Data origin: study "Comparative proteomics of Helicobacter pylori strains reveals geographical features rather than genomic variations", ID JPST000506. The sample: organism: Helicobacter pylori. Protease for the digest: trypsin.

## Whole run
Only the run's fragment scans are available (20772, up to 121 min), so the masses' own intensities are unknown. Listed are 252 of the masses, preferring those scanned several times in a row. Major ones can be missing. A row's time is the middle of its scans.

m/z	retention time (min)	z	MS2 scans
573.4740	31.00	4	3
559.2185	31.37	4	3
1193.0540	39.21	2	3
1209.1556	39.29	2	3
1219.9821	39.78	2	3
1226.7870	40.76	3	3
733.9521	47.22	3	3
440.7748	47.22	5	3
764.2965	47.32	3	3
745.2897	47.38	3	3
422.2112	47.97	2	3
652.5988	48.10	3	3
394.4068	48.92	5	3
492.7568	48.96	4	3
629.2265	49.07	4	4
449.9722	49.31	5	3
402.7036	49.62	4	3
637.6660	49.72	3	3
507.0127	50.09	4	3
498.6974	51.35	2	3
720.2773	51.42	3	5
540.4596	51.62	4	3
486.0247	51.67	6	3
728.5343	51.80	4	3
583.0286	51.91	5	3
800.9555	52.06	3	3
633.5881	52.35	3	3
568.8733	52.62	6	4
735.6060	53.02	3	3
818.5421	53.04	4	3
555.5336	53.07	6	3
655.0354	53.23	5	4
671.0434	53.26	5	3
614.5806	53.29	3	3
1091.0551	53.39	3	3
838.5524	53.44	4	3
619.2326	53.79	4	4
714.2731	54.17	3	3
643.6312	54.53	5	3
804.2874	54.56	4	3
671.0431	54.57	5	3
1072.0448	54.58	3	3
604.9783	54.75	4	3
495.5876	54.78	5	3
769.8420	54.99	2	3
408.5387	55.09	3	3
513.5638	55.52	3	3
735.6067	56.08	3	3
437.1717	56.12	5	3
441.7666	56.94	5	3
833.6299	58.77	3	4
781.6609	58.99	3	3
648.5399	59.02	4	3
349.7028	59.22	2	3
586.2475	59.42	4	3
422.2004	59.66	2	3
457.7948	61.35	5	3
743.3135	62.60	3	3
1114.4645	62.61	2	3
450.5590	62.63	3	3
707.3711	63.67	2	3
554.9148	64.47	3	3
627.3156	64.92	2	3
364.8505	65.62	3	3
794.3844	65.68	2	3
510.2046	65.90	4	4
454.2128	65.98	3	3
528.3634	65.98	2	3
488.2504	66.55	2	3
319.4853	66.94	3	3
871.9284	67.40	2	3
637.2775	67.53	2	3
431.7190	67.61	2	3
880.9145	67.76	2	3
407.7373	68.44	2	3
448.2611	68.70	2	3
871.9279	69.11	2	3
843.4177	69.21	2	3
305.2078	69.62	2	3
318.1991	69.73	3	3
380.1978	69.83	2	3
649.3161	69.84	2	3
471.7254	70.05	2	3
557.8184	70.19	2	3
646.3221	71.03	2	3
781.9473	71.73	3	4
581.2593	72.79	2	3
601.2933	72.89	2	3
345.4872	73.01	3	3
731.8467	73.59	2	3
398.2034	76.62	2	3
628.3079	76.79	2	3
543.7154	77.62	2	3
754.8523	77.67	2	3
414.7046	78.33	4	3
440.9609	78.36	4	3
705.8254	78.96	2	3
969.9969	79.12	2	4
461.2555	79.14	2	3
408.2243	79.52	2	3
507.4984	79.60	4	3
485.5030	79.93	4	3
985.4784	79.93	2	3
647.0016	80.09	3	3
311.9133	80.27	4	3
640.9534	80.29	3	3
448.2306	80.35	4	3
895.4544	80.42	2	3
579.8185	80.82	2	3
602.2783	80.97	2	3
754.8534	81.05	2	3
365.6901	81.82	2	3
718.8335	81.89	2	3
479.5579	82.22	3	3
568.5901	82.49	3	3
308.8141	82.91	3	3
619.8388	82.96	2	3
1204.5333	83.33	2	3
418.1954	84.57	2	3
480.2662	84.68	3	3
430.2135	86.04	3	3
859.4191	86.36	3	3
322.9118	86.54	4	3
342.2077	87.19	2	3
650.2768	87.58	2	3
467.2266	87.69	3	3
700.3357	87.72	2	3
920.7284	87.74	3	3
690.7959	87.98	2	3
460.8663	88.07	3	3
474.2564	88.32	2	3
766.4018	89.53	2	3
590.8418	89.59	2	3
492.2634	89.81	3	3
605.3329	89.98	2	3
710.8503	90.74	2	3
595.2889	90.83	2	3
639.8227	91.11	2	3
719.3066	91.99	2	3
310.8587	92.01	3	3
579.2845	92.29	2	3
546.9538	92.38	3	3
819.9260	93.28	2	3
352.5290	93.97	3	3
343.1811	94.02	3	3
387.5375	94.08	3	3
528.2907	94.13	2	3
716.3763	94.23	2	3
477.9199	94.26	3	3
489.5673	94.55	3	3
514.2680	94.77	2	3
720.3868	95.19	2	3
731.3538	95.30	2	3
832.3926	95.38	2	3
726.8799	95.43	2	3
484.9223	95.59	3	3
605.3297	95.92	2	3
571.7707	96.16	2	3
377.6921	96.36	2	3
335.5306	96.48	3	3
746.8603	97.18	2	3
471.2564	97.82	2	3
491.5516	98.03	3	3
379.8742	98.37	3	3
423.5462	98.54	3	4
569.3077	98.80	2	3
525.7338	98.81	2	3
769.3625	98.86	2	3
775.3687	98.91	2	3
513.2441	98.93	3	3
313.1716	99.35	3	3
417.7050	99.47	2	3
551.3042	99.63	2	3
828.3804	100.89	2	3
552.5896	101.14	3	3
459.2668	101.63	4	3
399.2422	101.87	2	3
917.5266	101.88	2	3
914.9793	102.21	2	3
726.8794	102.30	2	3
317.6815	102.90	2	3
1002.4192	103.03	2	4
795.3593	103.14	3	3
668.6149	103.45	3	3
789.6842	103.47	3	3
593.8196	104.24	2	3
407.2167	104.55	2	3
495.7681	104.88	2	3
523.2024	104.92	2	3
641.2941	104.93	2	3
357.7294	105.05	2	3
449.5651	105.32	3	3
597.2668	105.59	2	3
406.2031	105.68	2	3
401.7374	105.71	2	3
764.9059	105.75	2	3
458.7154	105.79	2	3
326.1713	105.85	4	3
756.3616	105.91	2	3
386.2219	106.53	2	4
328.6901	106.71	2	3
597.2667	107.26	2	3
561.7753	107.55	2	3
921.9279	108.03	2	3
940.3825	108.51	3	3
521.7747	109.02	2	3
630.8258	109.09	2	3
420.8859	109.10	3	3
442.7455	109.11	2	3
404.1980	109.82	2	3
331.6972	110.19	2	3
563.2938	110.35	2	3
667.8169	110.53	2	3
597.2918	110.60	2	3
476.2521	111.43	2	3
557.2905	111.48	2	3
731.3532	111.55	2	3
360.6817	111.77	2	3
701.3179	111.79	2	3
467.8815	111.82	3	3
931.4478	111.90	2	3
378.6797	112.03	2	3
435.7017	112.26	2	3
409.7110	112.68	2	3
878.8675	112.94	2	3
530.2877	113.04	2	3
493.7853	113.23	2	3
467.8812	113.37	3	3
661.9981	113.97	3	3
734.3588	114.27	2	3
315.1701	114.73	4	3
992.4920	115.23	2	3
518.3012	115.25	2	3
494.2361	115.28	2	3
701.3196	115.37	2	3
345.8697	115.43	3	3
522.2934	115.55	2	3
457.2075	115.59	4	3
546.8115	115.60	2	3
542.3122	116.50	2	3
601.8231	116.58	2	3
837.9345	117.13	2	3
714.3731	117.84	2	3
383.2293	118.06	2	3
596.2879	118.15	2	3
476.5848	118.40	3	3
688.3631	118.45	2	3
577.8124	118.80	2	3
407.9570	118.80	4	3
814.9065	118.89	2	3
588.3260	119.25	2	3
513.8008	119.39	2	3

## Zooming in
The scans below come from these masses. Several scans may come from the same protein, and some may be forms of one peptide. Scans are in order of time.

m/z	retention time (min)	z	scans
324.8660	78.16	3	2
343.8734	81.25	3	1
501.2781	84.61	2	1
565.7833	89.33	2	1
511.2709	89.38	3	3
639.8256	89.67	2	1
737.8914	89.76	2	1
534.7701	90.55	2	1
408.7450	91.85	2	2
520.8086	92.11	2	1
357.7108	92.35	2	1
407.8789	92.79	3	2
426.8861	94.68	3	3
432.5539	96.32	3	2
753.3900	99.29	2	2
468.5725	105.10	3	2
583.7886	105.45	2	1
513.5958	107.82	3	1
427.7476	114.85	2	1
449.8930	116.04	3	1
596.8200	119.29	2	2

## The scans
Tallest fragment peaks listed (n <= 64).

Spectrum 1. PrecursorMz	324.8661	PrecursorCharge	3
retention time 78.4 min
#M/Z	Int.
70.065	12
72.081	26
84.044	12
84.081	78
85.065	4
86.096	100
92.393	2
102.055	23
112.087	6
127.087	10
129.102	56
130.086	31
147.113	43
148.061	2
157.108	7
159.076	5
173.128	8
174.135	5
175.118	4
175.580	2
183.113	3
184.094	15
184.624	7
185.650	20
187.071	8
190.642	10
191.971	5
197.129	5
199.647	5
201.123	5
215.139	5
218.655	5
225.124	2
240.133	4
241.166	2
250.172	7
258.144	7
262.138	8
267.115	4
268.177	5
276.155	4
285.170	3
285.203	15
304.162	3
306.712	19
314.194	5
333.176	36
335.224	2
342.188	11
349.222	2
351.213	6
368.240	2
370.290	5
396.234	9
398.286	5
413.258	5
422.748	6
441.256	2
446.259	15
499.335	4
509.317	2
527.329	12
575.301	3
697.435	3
Putative peptide: RKLELGEK, 0.98
From: Malate:quinone oxidoreductase (mqo, O24913)
Marked peaks:
147.113 → y1
276.155 → y2
333.176 → y3
446.259 → y4
575.301 → y5
285.203 → b2
398.286 → b3
199.647 → b3^2
527.329 → b4
697.435 → b6
349.222 → b6^2
129.102 → y1-H2O
130.086 → y1-NH3
258.144 → y2-H2O
268.177 → b2-NH3
190.642 → b3-H2O^2
509.317 → b4-H2O
370.290 → a3
499.335 → a4
159.076 → int(GE-CO)
187.071 → int(GE)
84.044 → Imm-E-H2O
84.081 → Imm-K-NH3
86.096 → Imm-L/I
102.055 → Imm-E
112.087 → Imm-R-NH3

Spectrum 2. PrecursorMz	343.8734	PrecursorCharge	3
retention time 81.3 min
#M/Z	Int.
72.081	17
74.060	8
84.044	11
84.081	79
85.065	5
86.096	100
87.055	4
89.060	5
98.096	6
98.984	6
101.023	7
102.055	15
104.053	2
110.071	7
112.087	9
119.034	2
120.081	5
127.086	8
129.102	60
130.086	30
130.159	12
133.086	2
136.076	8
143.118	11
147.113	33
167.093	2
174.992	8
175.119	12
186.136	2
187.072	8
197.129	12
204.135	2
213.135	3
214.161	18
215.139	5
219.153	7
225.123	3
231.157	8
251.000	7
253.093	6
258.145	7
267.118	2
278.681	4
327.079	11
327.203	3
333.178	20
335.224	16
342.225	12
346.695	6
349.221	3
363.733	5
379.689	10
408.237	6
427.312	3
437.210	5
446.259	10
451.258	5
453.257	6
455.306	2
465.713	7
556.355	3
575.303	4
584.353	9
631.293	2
Putative peptide: RK(cam)LELGEK, 0.45; or (cam)-RKLELGEK, 0.15
From: Malate:quinone oxidoreductase (mqo, O24913), if the peptide is right
Marked peaks for the first candidate:
147.113 → y1
74.060 → y1^2
333.178 → y3
167.093 → y3^2
446.259 → y4
575.303 → y5
342.225 → b2
455.306 → b3
584.353 → b4
349.221 → b5^2
129.102 → y1-H2O
130.086 → y1-NH3
258.145 → y2-H2O
219.153 → b3-H2O^2
427.312 → a3
556.355 → a4
84.044 → Imm-E-H2O
84.081 → Imm-K-NH3
86.096 → Imm-L/I
102.055 → Imm-E
112.087 → Imm-R-NH3

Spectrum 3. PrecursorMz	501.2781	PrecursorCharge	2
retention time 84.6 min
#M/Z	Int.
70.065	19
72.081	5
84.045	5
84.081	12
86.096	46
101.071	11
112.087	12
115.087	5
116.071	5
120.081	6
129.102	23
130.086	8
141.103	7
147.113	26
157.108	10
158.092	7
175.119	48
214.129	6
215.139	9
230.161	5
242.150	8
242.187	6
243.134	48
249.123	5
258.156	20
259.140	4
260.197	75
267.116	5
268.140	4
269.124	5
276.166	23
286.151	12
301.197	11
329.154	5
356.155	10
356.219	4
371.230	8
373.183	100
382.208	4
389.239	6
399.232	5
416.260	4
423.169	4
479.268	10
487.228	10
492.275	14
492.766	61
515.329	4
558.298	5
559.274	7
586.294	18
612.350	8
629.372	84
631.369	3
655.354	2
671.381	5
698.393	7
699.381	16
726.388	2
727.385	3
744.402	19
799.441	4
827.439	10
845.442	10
Putative peptide: RTN(deam)NVLQR, 0.99
From: Lipoprotein (F7218_02860, A0A7K1NZE9)
Marked peaks:
175.119 → y1
416.260 → y3
515.329 → y4
629.372 → y5
744.402 → y6
845.442 → y7
258.156 → b2
373.183 → b3
487.228 → b4
586.294 → b5
699.381 → b6
827.439 → b7
157.108 → y1-H2O
158.092 → y1-NH3
286.151 → y2-NH3
399.232 → y3-NH3
612.350 → y5-NH3
356.155 → b3-NH3
230.161 → a2
558.298 → a5
671.381 → a6
799.441 → a7
492.275 → prec-H2O^2
492.766 → prec-NH3^2
242.150 → int(LQ)
72.081 → Imm-V
84.045 → Imm-Q-NH3
86.096 → Imm-L/I
101.071 → Imm-Q
112.087 → Imm-R-NH3

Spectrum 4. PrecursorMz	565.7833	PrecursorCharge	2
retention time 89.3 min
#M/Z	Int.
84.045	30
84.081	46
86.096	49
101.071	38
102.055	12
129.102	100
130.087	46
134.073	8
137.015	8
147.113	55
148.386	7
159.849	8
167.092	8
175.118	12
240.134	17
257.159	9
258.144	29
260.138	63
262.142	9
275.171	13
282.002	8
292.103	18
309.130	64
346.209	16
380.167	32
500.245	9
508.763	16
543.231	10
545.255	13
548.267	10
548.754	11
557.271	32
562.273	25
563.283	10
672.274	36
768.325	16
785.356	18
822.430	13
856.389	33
Putative peptide: NH(cam)AYEIAQK, 0.70
From: Phosphoribosylamine--glycine ligase (purD, Q9ZK07), if the peptide is right
Marked peaks:
147.113 → y1
275.171 → y2
346.209 → y3
822.430 → y7
508.763 → y8^2
309.130 → b2
380.167 → b3
543.231 → b4
672.274 → b5
785.356 → b6
856.389 → b7
129.102 → y1-H2O
130.087 → y1-NH3
257.159 → y2-H2O
258.144 → y2-NH3
500.245 → y8-NH3^2
292.103 → b2-NH3
768.325 → b6-NH3
557.271 → prec-NH3^2
84.045 → Imm-E-H2O
84.081 → Imm-K-NH3
86.096 → Imm-L/I
101.071 → Imm-Q
102.055 → Imm-E

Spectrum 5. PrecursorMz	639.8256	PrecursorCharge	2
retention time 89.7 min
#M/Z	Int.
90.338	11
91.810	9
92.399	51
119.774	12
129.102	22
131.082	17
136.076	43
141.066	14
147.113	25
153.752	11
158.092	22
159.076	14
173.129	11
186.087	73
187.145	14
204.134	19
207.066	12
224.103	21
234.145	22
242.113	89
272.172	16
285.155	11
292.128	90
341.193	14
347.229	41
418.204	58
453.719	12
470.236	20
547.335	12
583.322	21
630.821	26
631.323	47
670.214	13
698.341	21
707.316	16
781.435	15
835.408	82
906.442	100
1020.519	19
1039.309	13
Putative peptide: GTTIAHDIEH(cam)K, 0.75
From: Small ribosomal subunit protein uS5 (rpsE, P66572), if the peptide is right
Marked peaks:
147.113 → y1
341.193 → y2
470.236 → y3
583.322 → y4
698.341 → y5
835.408 → y6
418.204 → y6^2
906.442 → y7
159.076 → b2
129.102 → y1-H2O
141.066 → b2-H2O
242.113 → b3-H2O
131.082 → a2
630.821 → prec-H2O^2

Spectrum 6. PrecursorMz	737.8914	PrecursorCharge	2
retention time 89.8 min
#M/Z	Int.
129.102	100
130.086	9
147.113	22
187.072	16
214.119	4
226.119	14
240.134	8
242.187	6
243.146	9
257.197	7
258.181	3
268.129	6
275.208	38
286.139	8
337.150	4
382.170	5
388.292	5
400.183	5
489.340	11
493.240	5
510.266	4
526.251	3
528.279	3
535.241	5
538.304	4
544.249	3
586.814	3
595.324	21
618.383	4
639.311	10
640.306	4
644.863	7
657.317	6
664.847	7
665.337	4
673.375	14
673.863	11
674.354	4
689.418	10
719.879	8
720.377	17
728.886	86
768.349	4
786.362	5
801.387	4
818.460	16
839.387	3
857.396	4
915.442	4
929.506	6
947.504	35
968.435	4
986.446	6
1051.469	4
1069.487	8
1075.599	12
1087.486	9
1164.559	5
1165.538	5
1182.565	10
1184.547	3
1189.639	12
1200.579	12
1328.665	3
Putative peptide: EGVNKEEAETIKK, 0.99
From: Large ribosomal subunit protein bL12 (rplL, P55834)
Marked peaks:
147.113 → y1
275.208 → y2
388.292 → y3
489.340 → y4
618.383 → y5
689.418 → y6
818.460 → y7
947.504 → y8
1075.599 → y9
538.304 → y9^2
1189.639 → y10
595.324 → y10^2
644.863 → y11^2
673.375 → y12^2
187.072 → b2
286.139 → b3
400.183 → b4
528.279 → b5
657.317 → b6
786.362 → b7
857.396 → b8
986.446 → b9
1087.486 → b10
544.249 → b10^2
1200.579 → b11
1328.665 → b12
129.102 → y1-H2O
130.086 → y1-NH3
257.197 → y2-H2O
258.181 → y2-NH3
586.814 → y10-NH3^2
268.129 → b3-H2O
382.170 → b4-H2O
510.266 → b5-H2O
639.311 → b6-H2O
768.349 → b7-H2O
839.387 → b8-H2O
968.435 → b9-H2O
1069.487 → b10-H2O
535.241 → b10-H2O^2
1182.565 → b11-H2O
728.886 → prec-H2O^2
214.119 → int(VN)
242.187 → int(IK)
243.146 → int(NK)

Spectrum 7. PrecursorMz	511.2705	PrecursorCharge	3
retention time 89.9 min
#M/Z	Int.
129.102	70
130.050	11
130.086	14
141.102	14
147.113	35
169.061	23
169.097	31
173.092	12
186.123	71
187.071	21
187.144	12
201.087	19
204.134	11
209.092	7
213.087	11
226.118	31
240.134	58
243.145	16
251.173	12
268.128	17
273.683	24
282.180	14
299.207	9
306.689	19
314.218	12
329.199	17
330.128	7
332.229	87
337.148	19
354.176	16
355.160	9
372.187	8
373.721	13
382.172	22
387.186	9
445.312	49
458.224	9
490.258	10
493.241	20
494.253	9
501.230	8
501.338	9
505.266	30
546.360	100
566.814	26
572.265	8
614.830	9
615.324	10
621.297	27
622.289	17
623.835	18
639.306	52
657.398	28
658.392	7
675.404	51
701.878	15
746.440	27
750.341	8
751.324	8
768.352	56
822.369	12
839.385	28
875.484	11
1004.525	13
Relative to scan 6, this peptide measures about 57.02 Da heavier. Recurring here: scan 6's b2 and y1. Shifted by that mass: scan 6's y2 to 332.229, y3 to 445.312, y4 to 546.360, y5 to 675.404, y6 to 746.440.
Putative peptide: EGVNKEEAETIK(cam)K, 0.75
From: Large ribosomal subunit protein bL12 (rplL, P55834), if the peptide is right
Marked peaks:
147.113 → y1
332.229 → y2
445.312 → y3
546.360 → y4
273.683 → y4^2
675.404 → y5
746.440 → y6
373.721 → y6^2
875.484 → y7
1004.525 → y8
566.814 → y9^2
623.835 → y10^2
701.878 → y12^2
187.071 → b2
129.102 → y1-H2O
130.086 → y1-NH3
314.218 → y2-H2O
657.398 → y5-H2O
329.199 → y5-H2O^2
494.253 → y8-NH3^2
614.830 → y10-H2O^2
615.324 → y10-NH3^2
169.061 → b2-H2O
268.128 → b3-H2O
382.172 → b4-H2O
639.306 → b6-H2O
768.352 → b7-H2O
839.385 → b8-H2O
505.266 → prec-H2O^3
173.092 → int(EA-CO)
201.087 → int(EA)
243.145 → int(NK)
299.207 → int(IK(cam))
330.128 → int(EEA)
354.176 → int(NKE-H2O)
372.187 → int(NKE)
387.186 → int(KEE)
458.224 → int(KEEA)
501.230 → int(NKEE)

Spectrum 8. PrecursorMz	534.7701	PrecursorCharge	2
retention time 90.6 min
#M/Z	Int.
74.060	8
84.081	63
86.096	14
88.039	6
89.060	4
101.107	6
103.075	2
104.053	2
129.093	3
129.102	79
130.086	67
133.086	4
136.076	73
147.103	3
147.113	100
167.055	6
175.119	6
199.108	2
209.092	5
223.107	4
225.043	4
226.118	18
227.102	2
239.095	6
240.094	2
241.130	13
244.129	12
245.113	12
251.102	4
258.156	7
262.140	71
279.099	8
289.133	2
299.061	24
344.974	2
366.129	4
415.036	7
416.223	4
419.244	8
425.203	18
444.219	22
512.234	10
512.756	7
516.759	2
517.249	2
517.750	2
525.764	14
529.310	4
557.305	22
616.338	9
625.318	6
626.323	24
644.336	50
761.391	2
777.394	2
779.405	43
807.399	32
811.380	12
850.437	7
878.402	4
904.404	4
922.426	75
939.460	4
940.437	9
Putative peptide: TRGELSYDK, 0.99
From: Cag pathogenicity island protein Cagb (cagb, D3XNT2)
Marked peaks:
147.113 → y1
262.140 → y2
425.203 → y3
512.234 → y4
625.318 → y5
811.380 → y7
258.156 → b2
444.219 → b4
557.305 → b5
644.336 → b6
807.399 → b7
922.426 → b8
129.102 → y1-H2O
130.086 → y1-NH3
244.129 → y2-H2O
245.113 → y2-NH3
241.130 → b2-NH3
626.323 → b6-H2O
74.060 → a1
416.223 → a4
529.310 → a5
616.338 → a6
779.405 → a7
525.764 → prec-H2O^2
223.107 → int(SY-CO)
251.102 → int(SY)
279.099 → int(YD)
366.129 → int(SYD)
84.081 → Imm-K-NH3
86.096 → Imm-L/I
88.039 → Imm-D
101.107 → Imm-K
136.076 → Imm-Y

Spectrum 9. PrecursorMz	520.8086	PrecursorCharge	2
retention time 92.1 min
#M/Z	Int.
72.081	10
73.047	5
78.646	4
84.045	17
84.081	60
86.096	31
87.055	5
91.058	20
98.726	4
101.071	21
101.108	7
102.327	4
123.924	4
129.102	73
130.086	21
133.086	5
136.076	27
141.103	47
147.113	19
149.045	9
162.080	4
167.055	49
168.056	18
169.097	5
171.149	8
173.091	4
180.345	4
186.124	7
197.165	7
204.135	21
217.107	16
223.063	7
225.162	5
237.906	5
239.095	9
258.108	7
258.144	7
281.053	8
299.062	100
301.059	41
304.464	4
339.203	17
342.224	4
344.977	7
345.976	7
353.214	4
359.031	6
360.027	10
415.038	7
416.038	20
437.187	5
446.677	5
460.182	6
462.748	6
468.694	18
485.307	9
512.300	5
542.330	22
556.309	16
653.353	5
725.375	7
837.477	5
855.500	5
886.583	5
Putative peptide: K(cam)IQEPLQK, 0.25; or (cam)-KIQEPLQK, 0.05
From: Chemotaxis protein (HK440_01740, A0AAE7ASB1), if the peptide is right
Marked peaks for the first candidate:
147.113 → y1
485.307 → y4
855.500 → y7
556.309 → b4
653.353 → b5
129.102 → y1-H2O
130.086 → y1-NH3
258.144 → y2-NH3
725.375 → y6-NH3
837.477 → y7-H2O
512.300 → prec-NH3^2
84.045 → Imm-E-H2O
84.081 → Imm-K-NH3
86.096 → Imm-L/I
101.071 → Imm-Q
101.108 → Imm-K

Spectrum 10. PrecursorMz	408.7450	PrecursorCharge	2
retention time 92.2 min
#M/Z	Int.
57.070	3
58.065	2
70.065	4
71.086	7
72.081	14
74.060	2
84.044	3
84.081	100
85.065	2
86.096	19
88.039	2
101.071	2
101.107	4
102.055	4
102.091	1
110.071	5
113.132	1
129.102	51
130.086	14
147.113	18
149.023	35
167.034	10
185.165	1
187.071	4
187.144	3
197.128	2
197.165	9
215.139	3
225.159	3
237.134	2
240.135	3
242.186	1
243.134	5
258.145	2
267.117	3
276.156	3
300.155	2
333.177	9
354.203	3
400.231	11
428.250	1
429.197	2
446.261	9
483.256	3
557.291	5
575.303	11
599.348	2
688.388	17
Against scan 1, the neutral mass is about 156.10 Da lighter. The peaks in common include that scan's y1, y2, y3, y4 and y5. Moved by the same mass: scan 1's b3 to 242.186 (b2 here).
Putative peptide: KLELGEK, 0.98
From: Malate:quinone oxidoreductase (mqo, O24913)
Marked peaks:
147.113 → y1
276.156 → y2
333.177 → y3
446.261 → y4
575.303 → y5
688.388 → y6
242.186 → b2
129.102 → y1-H2O
130.086 → y1-NH3
258.145 → y2-H2O
428.250 → y4-H2O
557.291 → y5-H2O
225.159 → b2-NH3
354.203 → b3-NH3
101.107 → a1
400.231 → prec-NH3^2
300.155 → int(ELG)
429.197 → int(ELGE)
84.044 → Imm-E-H2O
84.081 → Imm-K-NH3
86.096 → Imm-L/I
102.055 → Imm-E

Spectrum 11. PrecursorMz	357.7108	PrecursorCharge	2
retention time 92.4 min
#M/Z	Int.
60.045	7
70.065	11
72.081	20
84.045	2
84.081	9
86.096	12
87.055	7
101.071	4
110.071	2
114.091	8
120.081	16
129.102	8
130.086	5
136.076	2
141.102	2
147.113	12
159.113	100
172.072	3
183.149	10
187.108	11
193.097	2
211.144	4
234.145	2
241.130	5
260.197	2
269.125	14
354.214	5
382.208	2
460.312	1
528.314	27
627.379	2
Putative peptide: SVGNPIK, 0.90
From: Copper resistance determinant CrdA (crdA, A0ABD7CEE9)
Marked peaks:
147.113 → y1
260.197 → y2
528.314 → y5
627.379 → y6
187.108 → b2
129.102 → y1-H2O
130.086 → y1-NH3
60.045 → a1
159.113 → a2
172.072 → int(GN)
183.149 → int(PI-CO)
211.144 → int(PI)
269.125 → int(GNP)
382.208 → int(GNPI)
70.065 → Imm-P
72.081 → Imm-V
84.081 → Imm-K-NH3
86.096 → Imm-L/I
87.055 → Imm-N

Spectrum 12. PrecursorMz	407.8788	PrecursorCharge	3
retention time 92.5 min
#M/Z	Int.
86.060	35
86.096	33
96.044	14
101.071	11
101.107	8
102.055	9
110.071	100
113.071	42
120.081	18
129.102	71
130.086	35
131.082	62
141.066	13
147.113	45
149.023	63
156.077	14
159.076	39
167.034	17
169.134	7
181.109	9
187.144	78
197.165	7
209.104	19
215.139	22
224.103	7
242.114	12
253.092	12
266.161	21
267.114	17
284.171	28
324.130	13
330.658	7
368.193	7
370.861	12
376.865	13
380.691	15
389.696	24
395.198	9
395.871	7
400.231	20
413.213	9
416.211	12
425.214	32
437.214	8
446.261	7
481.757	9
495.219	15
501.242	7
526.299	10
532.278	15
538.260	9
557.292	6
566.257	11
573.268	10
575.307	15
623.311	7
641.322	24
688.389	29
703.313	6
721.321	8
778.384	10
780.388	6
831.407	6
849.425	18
Putative peptide: GTTIAHDIEHK, 0.99
From: Small ribosomal subunit protein uS5 (rpsE, P66572)
Marked peaks:
147.113 → y1
284.171 → y2
413.213 → y3
526.299 → y4
641.322 → y5
778.384 → y6
389.696 → y6^2
849.425 → y7
425.214 → y7^2
481.757 → y8^2
532.278 → y9^2
159.076 → b2
538.260 → b10^2
129.102 → y1-H2O
130.086 → y1-NH3
266.161 → y2-H2O
395.198 → y3-H2O
623.311 → y5-H2O
380.691 → y6-H2O^2
831.407 → y7-H2O
416.211 → y7-H2O^2
141.066 → b2-H2O
242.114 → b3-H2O
131.082 → a2
181.109 → int(AH-CO)
187.144 → int(TI-CO)
209.104 → int(AH)
215.139 → int(TI)
253.092 → int(HD)
324.130 → int(AHD)
437.214 → int(IAHD)
495.219 → int(HDIE)
86.096 → Imm-L/I
101.107 → Imm-K
102.055 → Imm-E
110.071 → Imm-H

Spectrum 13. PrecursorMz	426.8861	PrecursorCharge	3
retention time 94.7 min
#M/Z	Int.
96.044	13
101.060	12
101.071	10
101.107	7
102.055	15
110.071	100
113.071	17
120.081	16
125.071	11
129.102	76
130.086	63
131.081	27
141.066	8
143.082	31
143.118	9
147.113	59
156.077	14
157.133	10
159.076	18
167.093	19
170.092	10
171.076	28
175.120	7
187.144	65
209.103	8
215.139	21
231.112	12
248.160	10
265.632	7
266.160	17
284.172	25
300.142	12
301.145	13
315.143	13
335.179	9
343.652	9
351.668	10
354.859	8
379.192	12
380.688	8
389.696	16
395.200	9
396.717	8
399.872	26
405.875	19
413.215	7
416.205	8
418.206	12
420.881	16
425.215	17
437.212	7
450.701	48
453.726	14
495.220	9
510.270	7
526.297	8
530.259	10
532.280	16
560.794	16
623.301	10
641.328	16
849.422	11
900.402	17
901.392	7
Compared with scan 12, this peptide measures about 57.02 Da heavier. Shared peaks include scan 12's b2, y1, y2, y3, y4 and y5. Moved by the same mass, divided by the ion's charge: scan 12's y6^2 to 418.206, y7^2 to 453.726, y8^2 to 510.270, y9^2 to 560.794.
Putative peptide: GTTIAH(cam)DIEHK, 0.55
From: Small ribosomal subunit protein uS5 (rpsE, P66572), if the peptide is right
Marked peaks:
147.113 → y1
284.172 → y2
413.215 → y3
526.297 → y4
641.328 → y5
418.206 → y6^2
453.726 → y7^2
510.270 → y8^2
560.794 → y9^2
159.076 → b2
129.102 → y1-H2O
130.086 → y1-NH3
266.160 → y2-H2O
395.200 → y3-H2O
141.066 → b2-H2O
131.081 → a2
420.881 → prec-H2O^3
495.220 → int(DIEH)
101.107 → Imm-K
102.055 → Imm-E
110.071 → Imm-H

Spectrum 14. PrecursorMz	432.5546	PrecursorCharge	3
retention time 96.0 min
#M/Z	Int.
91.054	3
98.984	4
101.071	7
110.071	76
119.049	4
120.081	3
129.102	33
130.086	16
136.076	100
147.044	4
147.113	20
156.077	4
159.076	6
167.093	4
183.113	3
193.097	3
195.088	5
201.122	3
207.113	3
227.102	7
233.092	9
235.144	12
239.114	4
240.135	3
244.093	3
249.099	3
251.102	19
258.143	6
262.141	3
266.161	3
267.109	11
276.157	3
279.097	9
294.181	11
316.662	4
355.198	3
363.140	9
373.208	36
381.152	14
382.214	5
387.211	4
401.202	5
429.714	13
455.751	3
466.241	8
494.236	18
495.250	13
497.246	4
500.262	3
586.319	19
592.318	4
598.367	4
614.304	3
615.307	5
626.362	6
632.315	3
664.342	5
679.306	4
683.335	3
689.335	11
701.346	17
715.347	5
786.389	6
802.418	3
Putative peptide: HENIIGHGYQK, 0.99
From: a variant or close relative of Malate:quinone oxidoreductase (mqo, O24913)
Marked peaks:
147.113 → y1
632.315 → y5
316.662 → y5^2
689.335 → y6
802.418 → y7
267.109 → b2
381.152 → b3
494.236 → b4
664.342 → b6
401.202 → b7^2
429.714 → b8^2
129.102 → y1-H2O
130.086 → y1-NH3
258.143 → y2-NH3
249.099 → b2-H2O
363.140 → b3-H2O
239.114 → a2
466.241 → a4
167.093 → int(GH-CO)
195.088 → int(GH)
244.093 → int(EN)
101.071 → Imm-Q
110.071 → Imm-H
136.076 → Imm-Y

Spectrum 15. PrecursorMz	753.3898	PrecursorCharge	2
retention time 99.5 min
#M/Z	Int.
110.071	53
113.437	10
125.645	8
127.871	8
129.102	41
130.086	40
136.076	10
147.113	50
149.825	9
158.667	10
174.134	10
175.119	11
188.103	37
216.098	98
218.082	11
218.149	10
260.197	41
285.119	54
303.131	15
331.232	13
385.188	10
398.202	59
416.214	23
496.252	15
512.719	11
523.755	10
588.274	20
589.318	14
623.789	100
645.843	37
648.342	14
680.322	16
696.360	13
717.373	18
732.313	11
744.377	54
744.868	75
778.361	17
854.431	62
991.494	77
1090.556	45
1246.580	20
Putative peptide: NTSIVHHQEEALK, 0.99
From: Phosphoribosylamine--glycine ligase (purD, Q9ZK07)
Marked peaks:
147.113 → y1
260.197 → y2
331.232 → y3
589.318 → y5
717.373 → y6
854.431 → y7
991.494 → y8
496.252 → y8^2
1090.556 → y9
645.843 → y11^2
696.360 → y12^2
216.098 → b2
303.131 → b3
416.214 → b4
523.755 → b9^2
588.274 → b10^2
1246.580 → b11
623.789 → b11^2
129.102 → y1-H2O
130.086 → y1-NH3
285.119 → b3-H2O
398.202 → b4-H2O
188.103 → a2
744.377 → prec-H2O^2
744.868 → prec-NH3^2
110.071 → Imm-H

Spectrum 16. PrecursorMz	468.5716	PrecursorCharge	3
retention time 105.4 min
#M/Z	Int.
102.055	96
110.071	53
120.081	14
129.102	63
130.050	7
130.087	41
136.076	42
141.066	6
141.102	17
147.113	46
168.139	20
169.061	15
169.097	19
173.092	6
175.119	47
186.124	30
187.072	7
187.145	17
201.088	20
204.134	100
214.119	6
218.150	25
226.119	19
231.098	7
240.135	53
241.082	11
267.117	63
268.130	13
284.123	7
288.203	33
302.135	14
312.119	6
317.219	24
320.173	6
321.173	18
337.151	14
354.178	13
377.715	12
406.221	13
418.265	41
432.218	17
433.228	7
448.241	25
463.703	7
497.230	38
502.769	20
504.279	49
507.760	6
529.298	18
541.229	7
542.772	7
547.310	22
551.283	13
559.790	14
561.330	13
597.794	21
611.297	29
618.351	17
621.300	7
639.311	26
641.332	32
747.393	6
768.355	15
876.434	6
Putative peptide: unassigned

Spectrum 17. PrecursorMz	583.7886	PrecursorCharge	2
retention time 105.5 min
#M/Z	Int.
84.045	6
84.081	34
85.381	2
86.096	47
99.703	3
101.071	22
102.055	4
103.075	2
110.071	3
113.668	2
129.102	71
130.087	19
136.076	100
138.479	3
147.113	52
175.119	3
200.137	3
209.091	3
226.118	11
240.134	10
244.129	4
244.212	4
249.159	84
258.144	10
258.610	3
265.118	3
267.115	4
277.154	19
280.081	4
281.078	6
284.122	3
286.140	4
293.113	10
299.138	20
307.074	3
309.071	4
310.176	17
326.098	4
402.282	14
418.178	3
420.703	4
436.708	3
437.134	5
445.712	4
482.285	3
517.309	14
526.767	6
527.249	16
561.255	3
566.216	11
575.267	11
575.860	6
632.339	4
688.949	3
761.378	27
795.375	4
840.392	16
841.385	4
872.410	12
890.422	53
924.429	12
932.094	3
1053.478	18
Putative peptide: LYEEDDRVK, 0.99
From: Prohead core protein (C2842_07225, A0AAC8SBI2)
Marked peaks:
147.113 → y1
402.282 → y3
517.309 → y4
632.339 → y5
761.378 → y6
890.422 → y7
445.712 → y7^2
1053.478 → y8
527.249 → y8^2
277.154 → b2
129.102 → y1-H2O
130.087 → y1-NH3
872.410 → y7-H2O
436.708 → y7-H2O^2
249.159 → a2
265.118 → int(YE-CO)
293.113 → int(YE)
84.045 → Imm-E-H2O
84.081 → Imm-K-NH3
86.096 → Imm-L/I
102.055 → Imm-E
136.076 → Imm-Y

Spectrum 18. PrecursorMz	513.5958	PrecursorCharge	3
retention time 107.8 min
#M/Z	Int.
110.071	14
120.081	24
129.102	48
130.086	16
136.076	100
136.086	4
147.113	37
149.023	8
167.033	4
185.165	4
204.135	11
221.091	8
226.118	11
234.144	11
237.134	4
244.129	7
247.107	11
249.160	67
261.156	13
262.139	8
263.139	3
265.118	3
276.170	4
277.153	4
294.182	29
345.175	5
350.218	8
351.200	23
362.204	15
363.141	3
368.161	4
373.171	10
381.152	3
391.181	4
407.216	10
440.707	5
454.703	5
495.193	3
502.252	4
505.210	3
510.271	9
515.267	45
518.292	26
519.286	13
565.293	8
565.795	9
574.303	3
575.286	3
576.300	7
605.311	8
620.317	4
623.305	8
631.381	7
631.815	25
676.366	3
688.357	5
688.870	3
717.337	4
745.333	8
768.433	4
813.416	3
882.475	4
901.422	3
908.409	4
Putative peptide: YIDQHNHIGVTNK, 0.99
From: Nucleotidyl transferase AbiEii/AbiGii toxin family protein (RGC53_06005, A0AAW8XET8)
Marked peaks:
147.113 → y1
261.156 → y2
362.204 → y3
518.292 → y5
631.381 → y6
768.433 → y7
882.475 → y8
510.271 → y9^2
574.303 → y10^2
631.815 → y11^2
688.357 → y12^2
277.153 → b2
908.409 → b7
454.703 → b7^2
129.102 → y1-H2O
130.086 → y1-NH3
244.129 → y2-NH3
345.175 → y3-NH3
565.293 → y10-H2O^2
565.795 → y10-NH3^2
623.305 → y11-NH3^2
249.160 → a2
381.152 → int(DQH)
495.193 → int(DQHN)
502.252 → int(HNHI)
110.071 → Imm-H
136.076 → Imm-Y

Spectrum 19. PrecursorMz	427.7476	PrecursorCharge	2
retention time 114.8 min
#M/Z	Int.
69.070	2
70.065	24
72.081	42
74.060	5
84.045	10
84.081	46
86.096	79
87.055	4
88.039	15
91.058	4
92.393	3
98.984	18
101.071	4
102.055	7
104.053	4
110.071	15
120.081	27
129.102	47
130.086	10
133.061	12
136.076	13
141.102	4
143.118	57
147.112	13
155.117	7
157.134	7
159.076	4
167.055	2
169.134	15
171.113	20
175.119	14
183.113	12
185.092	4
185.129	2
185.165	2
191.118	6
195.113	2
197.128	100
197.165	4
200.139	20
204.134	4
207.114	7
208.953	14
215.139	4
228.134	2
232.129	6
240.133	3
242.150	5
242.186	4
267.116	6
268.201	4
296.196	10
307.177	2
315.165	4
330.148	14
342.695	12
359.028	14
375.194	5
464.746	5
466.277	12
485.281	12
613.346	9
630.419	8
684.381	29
Putative peptide: AVAFYKR, 0.80
From: Beta-lactamase (ECC12_02870, A0A438PVZ0), if the peptide is right
Marked peaks:
175.119 → y1
466.277 → y3
613.346 → y4
307.177 → y4^2
684.381 → y5
342.695 → y5^2
171.113 → b2
242.150 → b3
143.118 → a2
72.081 → Imm-V
84.081 → Imm-K-NH3
120.081 → Imm-F
136.076 → Imm-Y

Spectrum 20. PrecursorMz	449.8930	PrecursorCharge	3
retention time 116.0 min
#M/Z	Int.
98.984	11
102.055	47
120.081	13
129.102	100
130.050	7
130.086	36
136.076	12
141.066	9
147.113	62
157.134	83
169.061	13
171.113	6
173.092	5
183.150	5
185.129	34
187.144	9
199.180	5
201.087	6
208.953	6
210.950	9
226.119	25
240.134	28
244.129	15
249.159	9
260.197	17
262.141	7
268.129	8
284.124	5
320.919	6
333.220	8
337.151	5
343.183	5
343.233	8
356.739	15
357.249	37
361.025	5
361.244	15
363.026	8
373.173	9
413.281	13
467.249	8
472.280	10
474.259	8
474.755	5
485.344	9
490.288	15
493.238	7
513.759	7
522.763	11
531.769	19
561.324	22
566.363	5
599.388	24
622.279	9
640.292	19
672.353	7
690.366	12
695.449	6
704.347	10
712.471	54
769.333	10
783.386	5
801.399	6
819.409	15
Putative peptide: EGVN(deam)KEEAETIK, 0.99
From: Large ribosomal subunit protein bL12 (rplL, P55834)
Marked peaks:
147.113 → y1
260.197 → y2
361.244 → y3
490.288 → y4
561.324 → y5
690.366 → y6
819.409 → y7
474.259 → y8^2
531.769 → y9^2
129.102 → y1-H2O
130.086 → y1-NH3
343.233 → y3-H2O
472.280 → y4-H2O
672.353 → y6-H2O
801.399 → y7-H2O
522.763 → y9-H2O^2
169.061 → b2-H2O
268.129 → b3-H2O
640.292 → b6-H2O
769.333 → b7-H2O
102.055 → a1
373.173 → int(N(deam)KE)

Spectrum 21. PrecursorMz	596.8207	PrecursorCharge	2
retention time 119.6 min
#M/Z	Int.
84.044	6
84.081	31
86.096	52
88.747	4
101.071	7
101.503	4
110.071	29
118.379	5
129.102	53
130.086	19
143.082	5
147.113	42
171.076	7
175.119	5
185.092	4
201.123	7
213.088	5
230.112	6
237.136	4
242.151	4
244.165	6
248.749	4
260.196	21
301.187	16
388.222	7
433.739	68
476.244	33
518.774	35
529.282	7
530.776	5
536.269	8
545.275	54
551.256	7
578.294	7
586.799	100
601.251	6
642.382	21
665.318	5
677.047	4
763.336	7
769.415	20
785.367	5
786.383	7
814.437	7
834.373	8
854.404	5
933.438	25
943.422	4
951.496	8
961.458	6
Putative peptide: AAVHGDPDAVIK, 0.99
From: Malate:quinone oxidoreductase (mqo, O24913)
Marked peaks:
147.113 → y1
260.196 → y2
642.382 → y6
814.437 → y8
951.496 → y9
476.244 → y9^2
143.082 → b2
242.151 → b3
551.256 → b6
763.336 → b8
834.373 → b9
933.438 → b10
129.102 → y1-H2O
130.086 → y1-NH3
84.081 → Imm-K-NH3
86.096 → Imm-L/I
110.071 → Imm-H

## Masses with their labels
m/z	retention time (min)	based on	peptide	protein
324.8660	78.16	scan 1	RKLELGEK	mqo
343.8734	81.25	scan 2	RK(cam)LELGEK (only a guess)	mqo, if the peptide is right
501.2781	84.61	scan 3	RTN(deam)NVLQR	Lipoprotein (A0A7K1NZE9)
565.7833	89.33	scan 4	NH(cam)AYEIAQK (uncertain)	purD, if the peptide is right
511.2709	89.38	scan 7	EGVNKEEAETIK(cam)K (uncertain)	rplL, if the peptide is right
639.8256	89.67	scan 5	GTTIAHDIEH(cam)K (uncertain)	rpsE, if the peptide is right
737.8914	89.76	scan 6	EGVNKEEAETIKK	rplL
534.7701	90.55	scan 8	TRGELSYDK	cagb
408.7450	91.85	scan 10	KLELGEK	mqo
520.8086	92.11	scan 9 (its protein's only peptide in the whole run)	K(cam)IQEPLQK (only a guess)	Chemotaxis protein (A0AAE7ASB1), if the peptide is right (rests on one peptide)
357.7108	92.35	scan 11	SVGNPIK	crdA
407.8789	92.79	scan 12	GTTIAHDIEHK	rpsE
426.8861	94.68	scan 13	GTTIAH(cam)DIEHK (uncertain)	rpsE, if the peptide is right
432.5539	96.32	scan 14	HENIIGHGYQK	a variant or close relative of mqo
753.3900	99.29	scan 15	NTSIVHHQEEALK	purD
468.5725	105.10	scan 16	not assigned	-
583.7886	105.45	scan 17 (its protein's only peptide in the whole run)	LYEEDDRVK	Prohead core protein (A0AAC8SBI2) (rests on one peptide)
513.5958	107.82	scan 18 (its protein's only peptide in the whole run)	YIDQHNHIGVTNK	Nucleotidyl transferase AbiEii/AbiGii toxin family protein (A0AAW8XET8) (rests on one peptide)
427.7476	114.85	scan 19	AVAFYKR (uncertain)	Beta-lactamase (A0A438PVZ0), if the peptide is right
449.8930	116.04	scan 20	EGVN(deam)KEEAETIK	rplL
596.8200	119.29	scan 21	AAVHGDPDAVIK	mqo

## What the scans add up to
- Scans 1, 10, 14 and 21: 4 peptides of Malate:quinone oxidoreductase (mqo, O24913) or of its close relatives. Scan 2 may belong here too.
- Scans 6 and 20: 2 peptides of Large ribosomal subunit protein bL12 (rplL, P55834). These scans cover residues 101-113 of its 125 residues. Scan 7 may belong here too.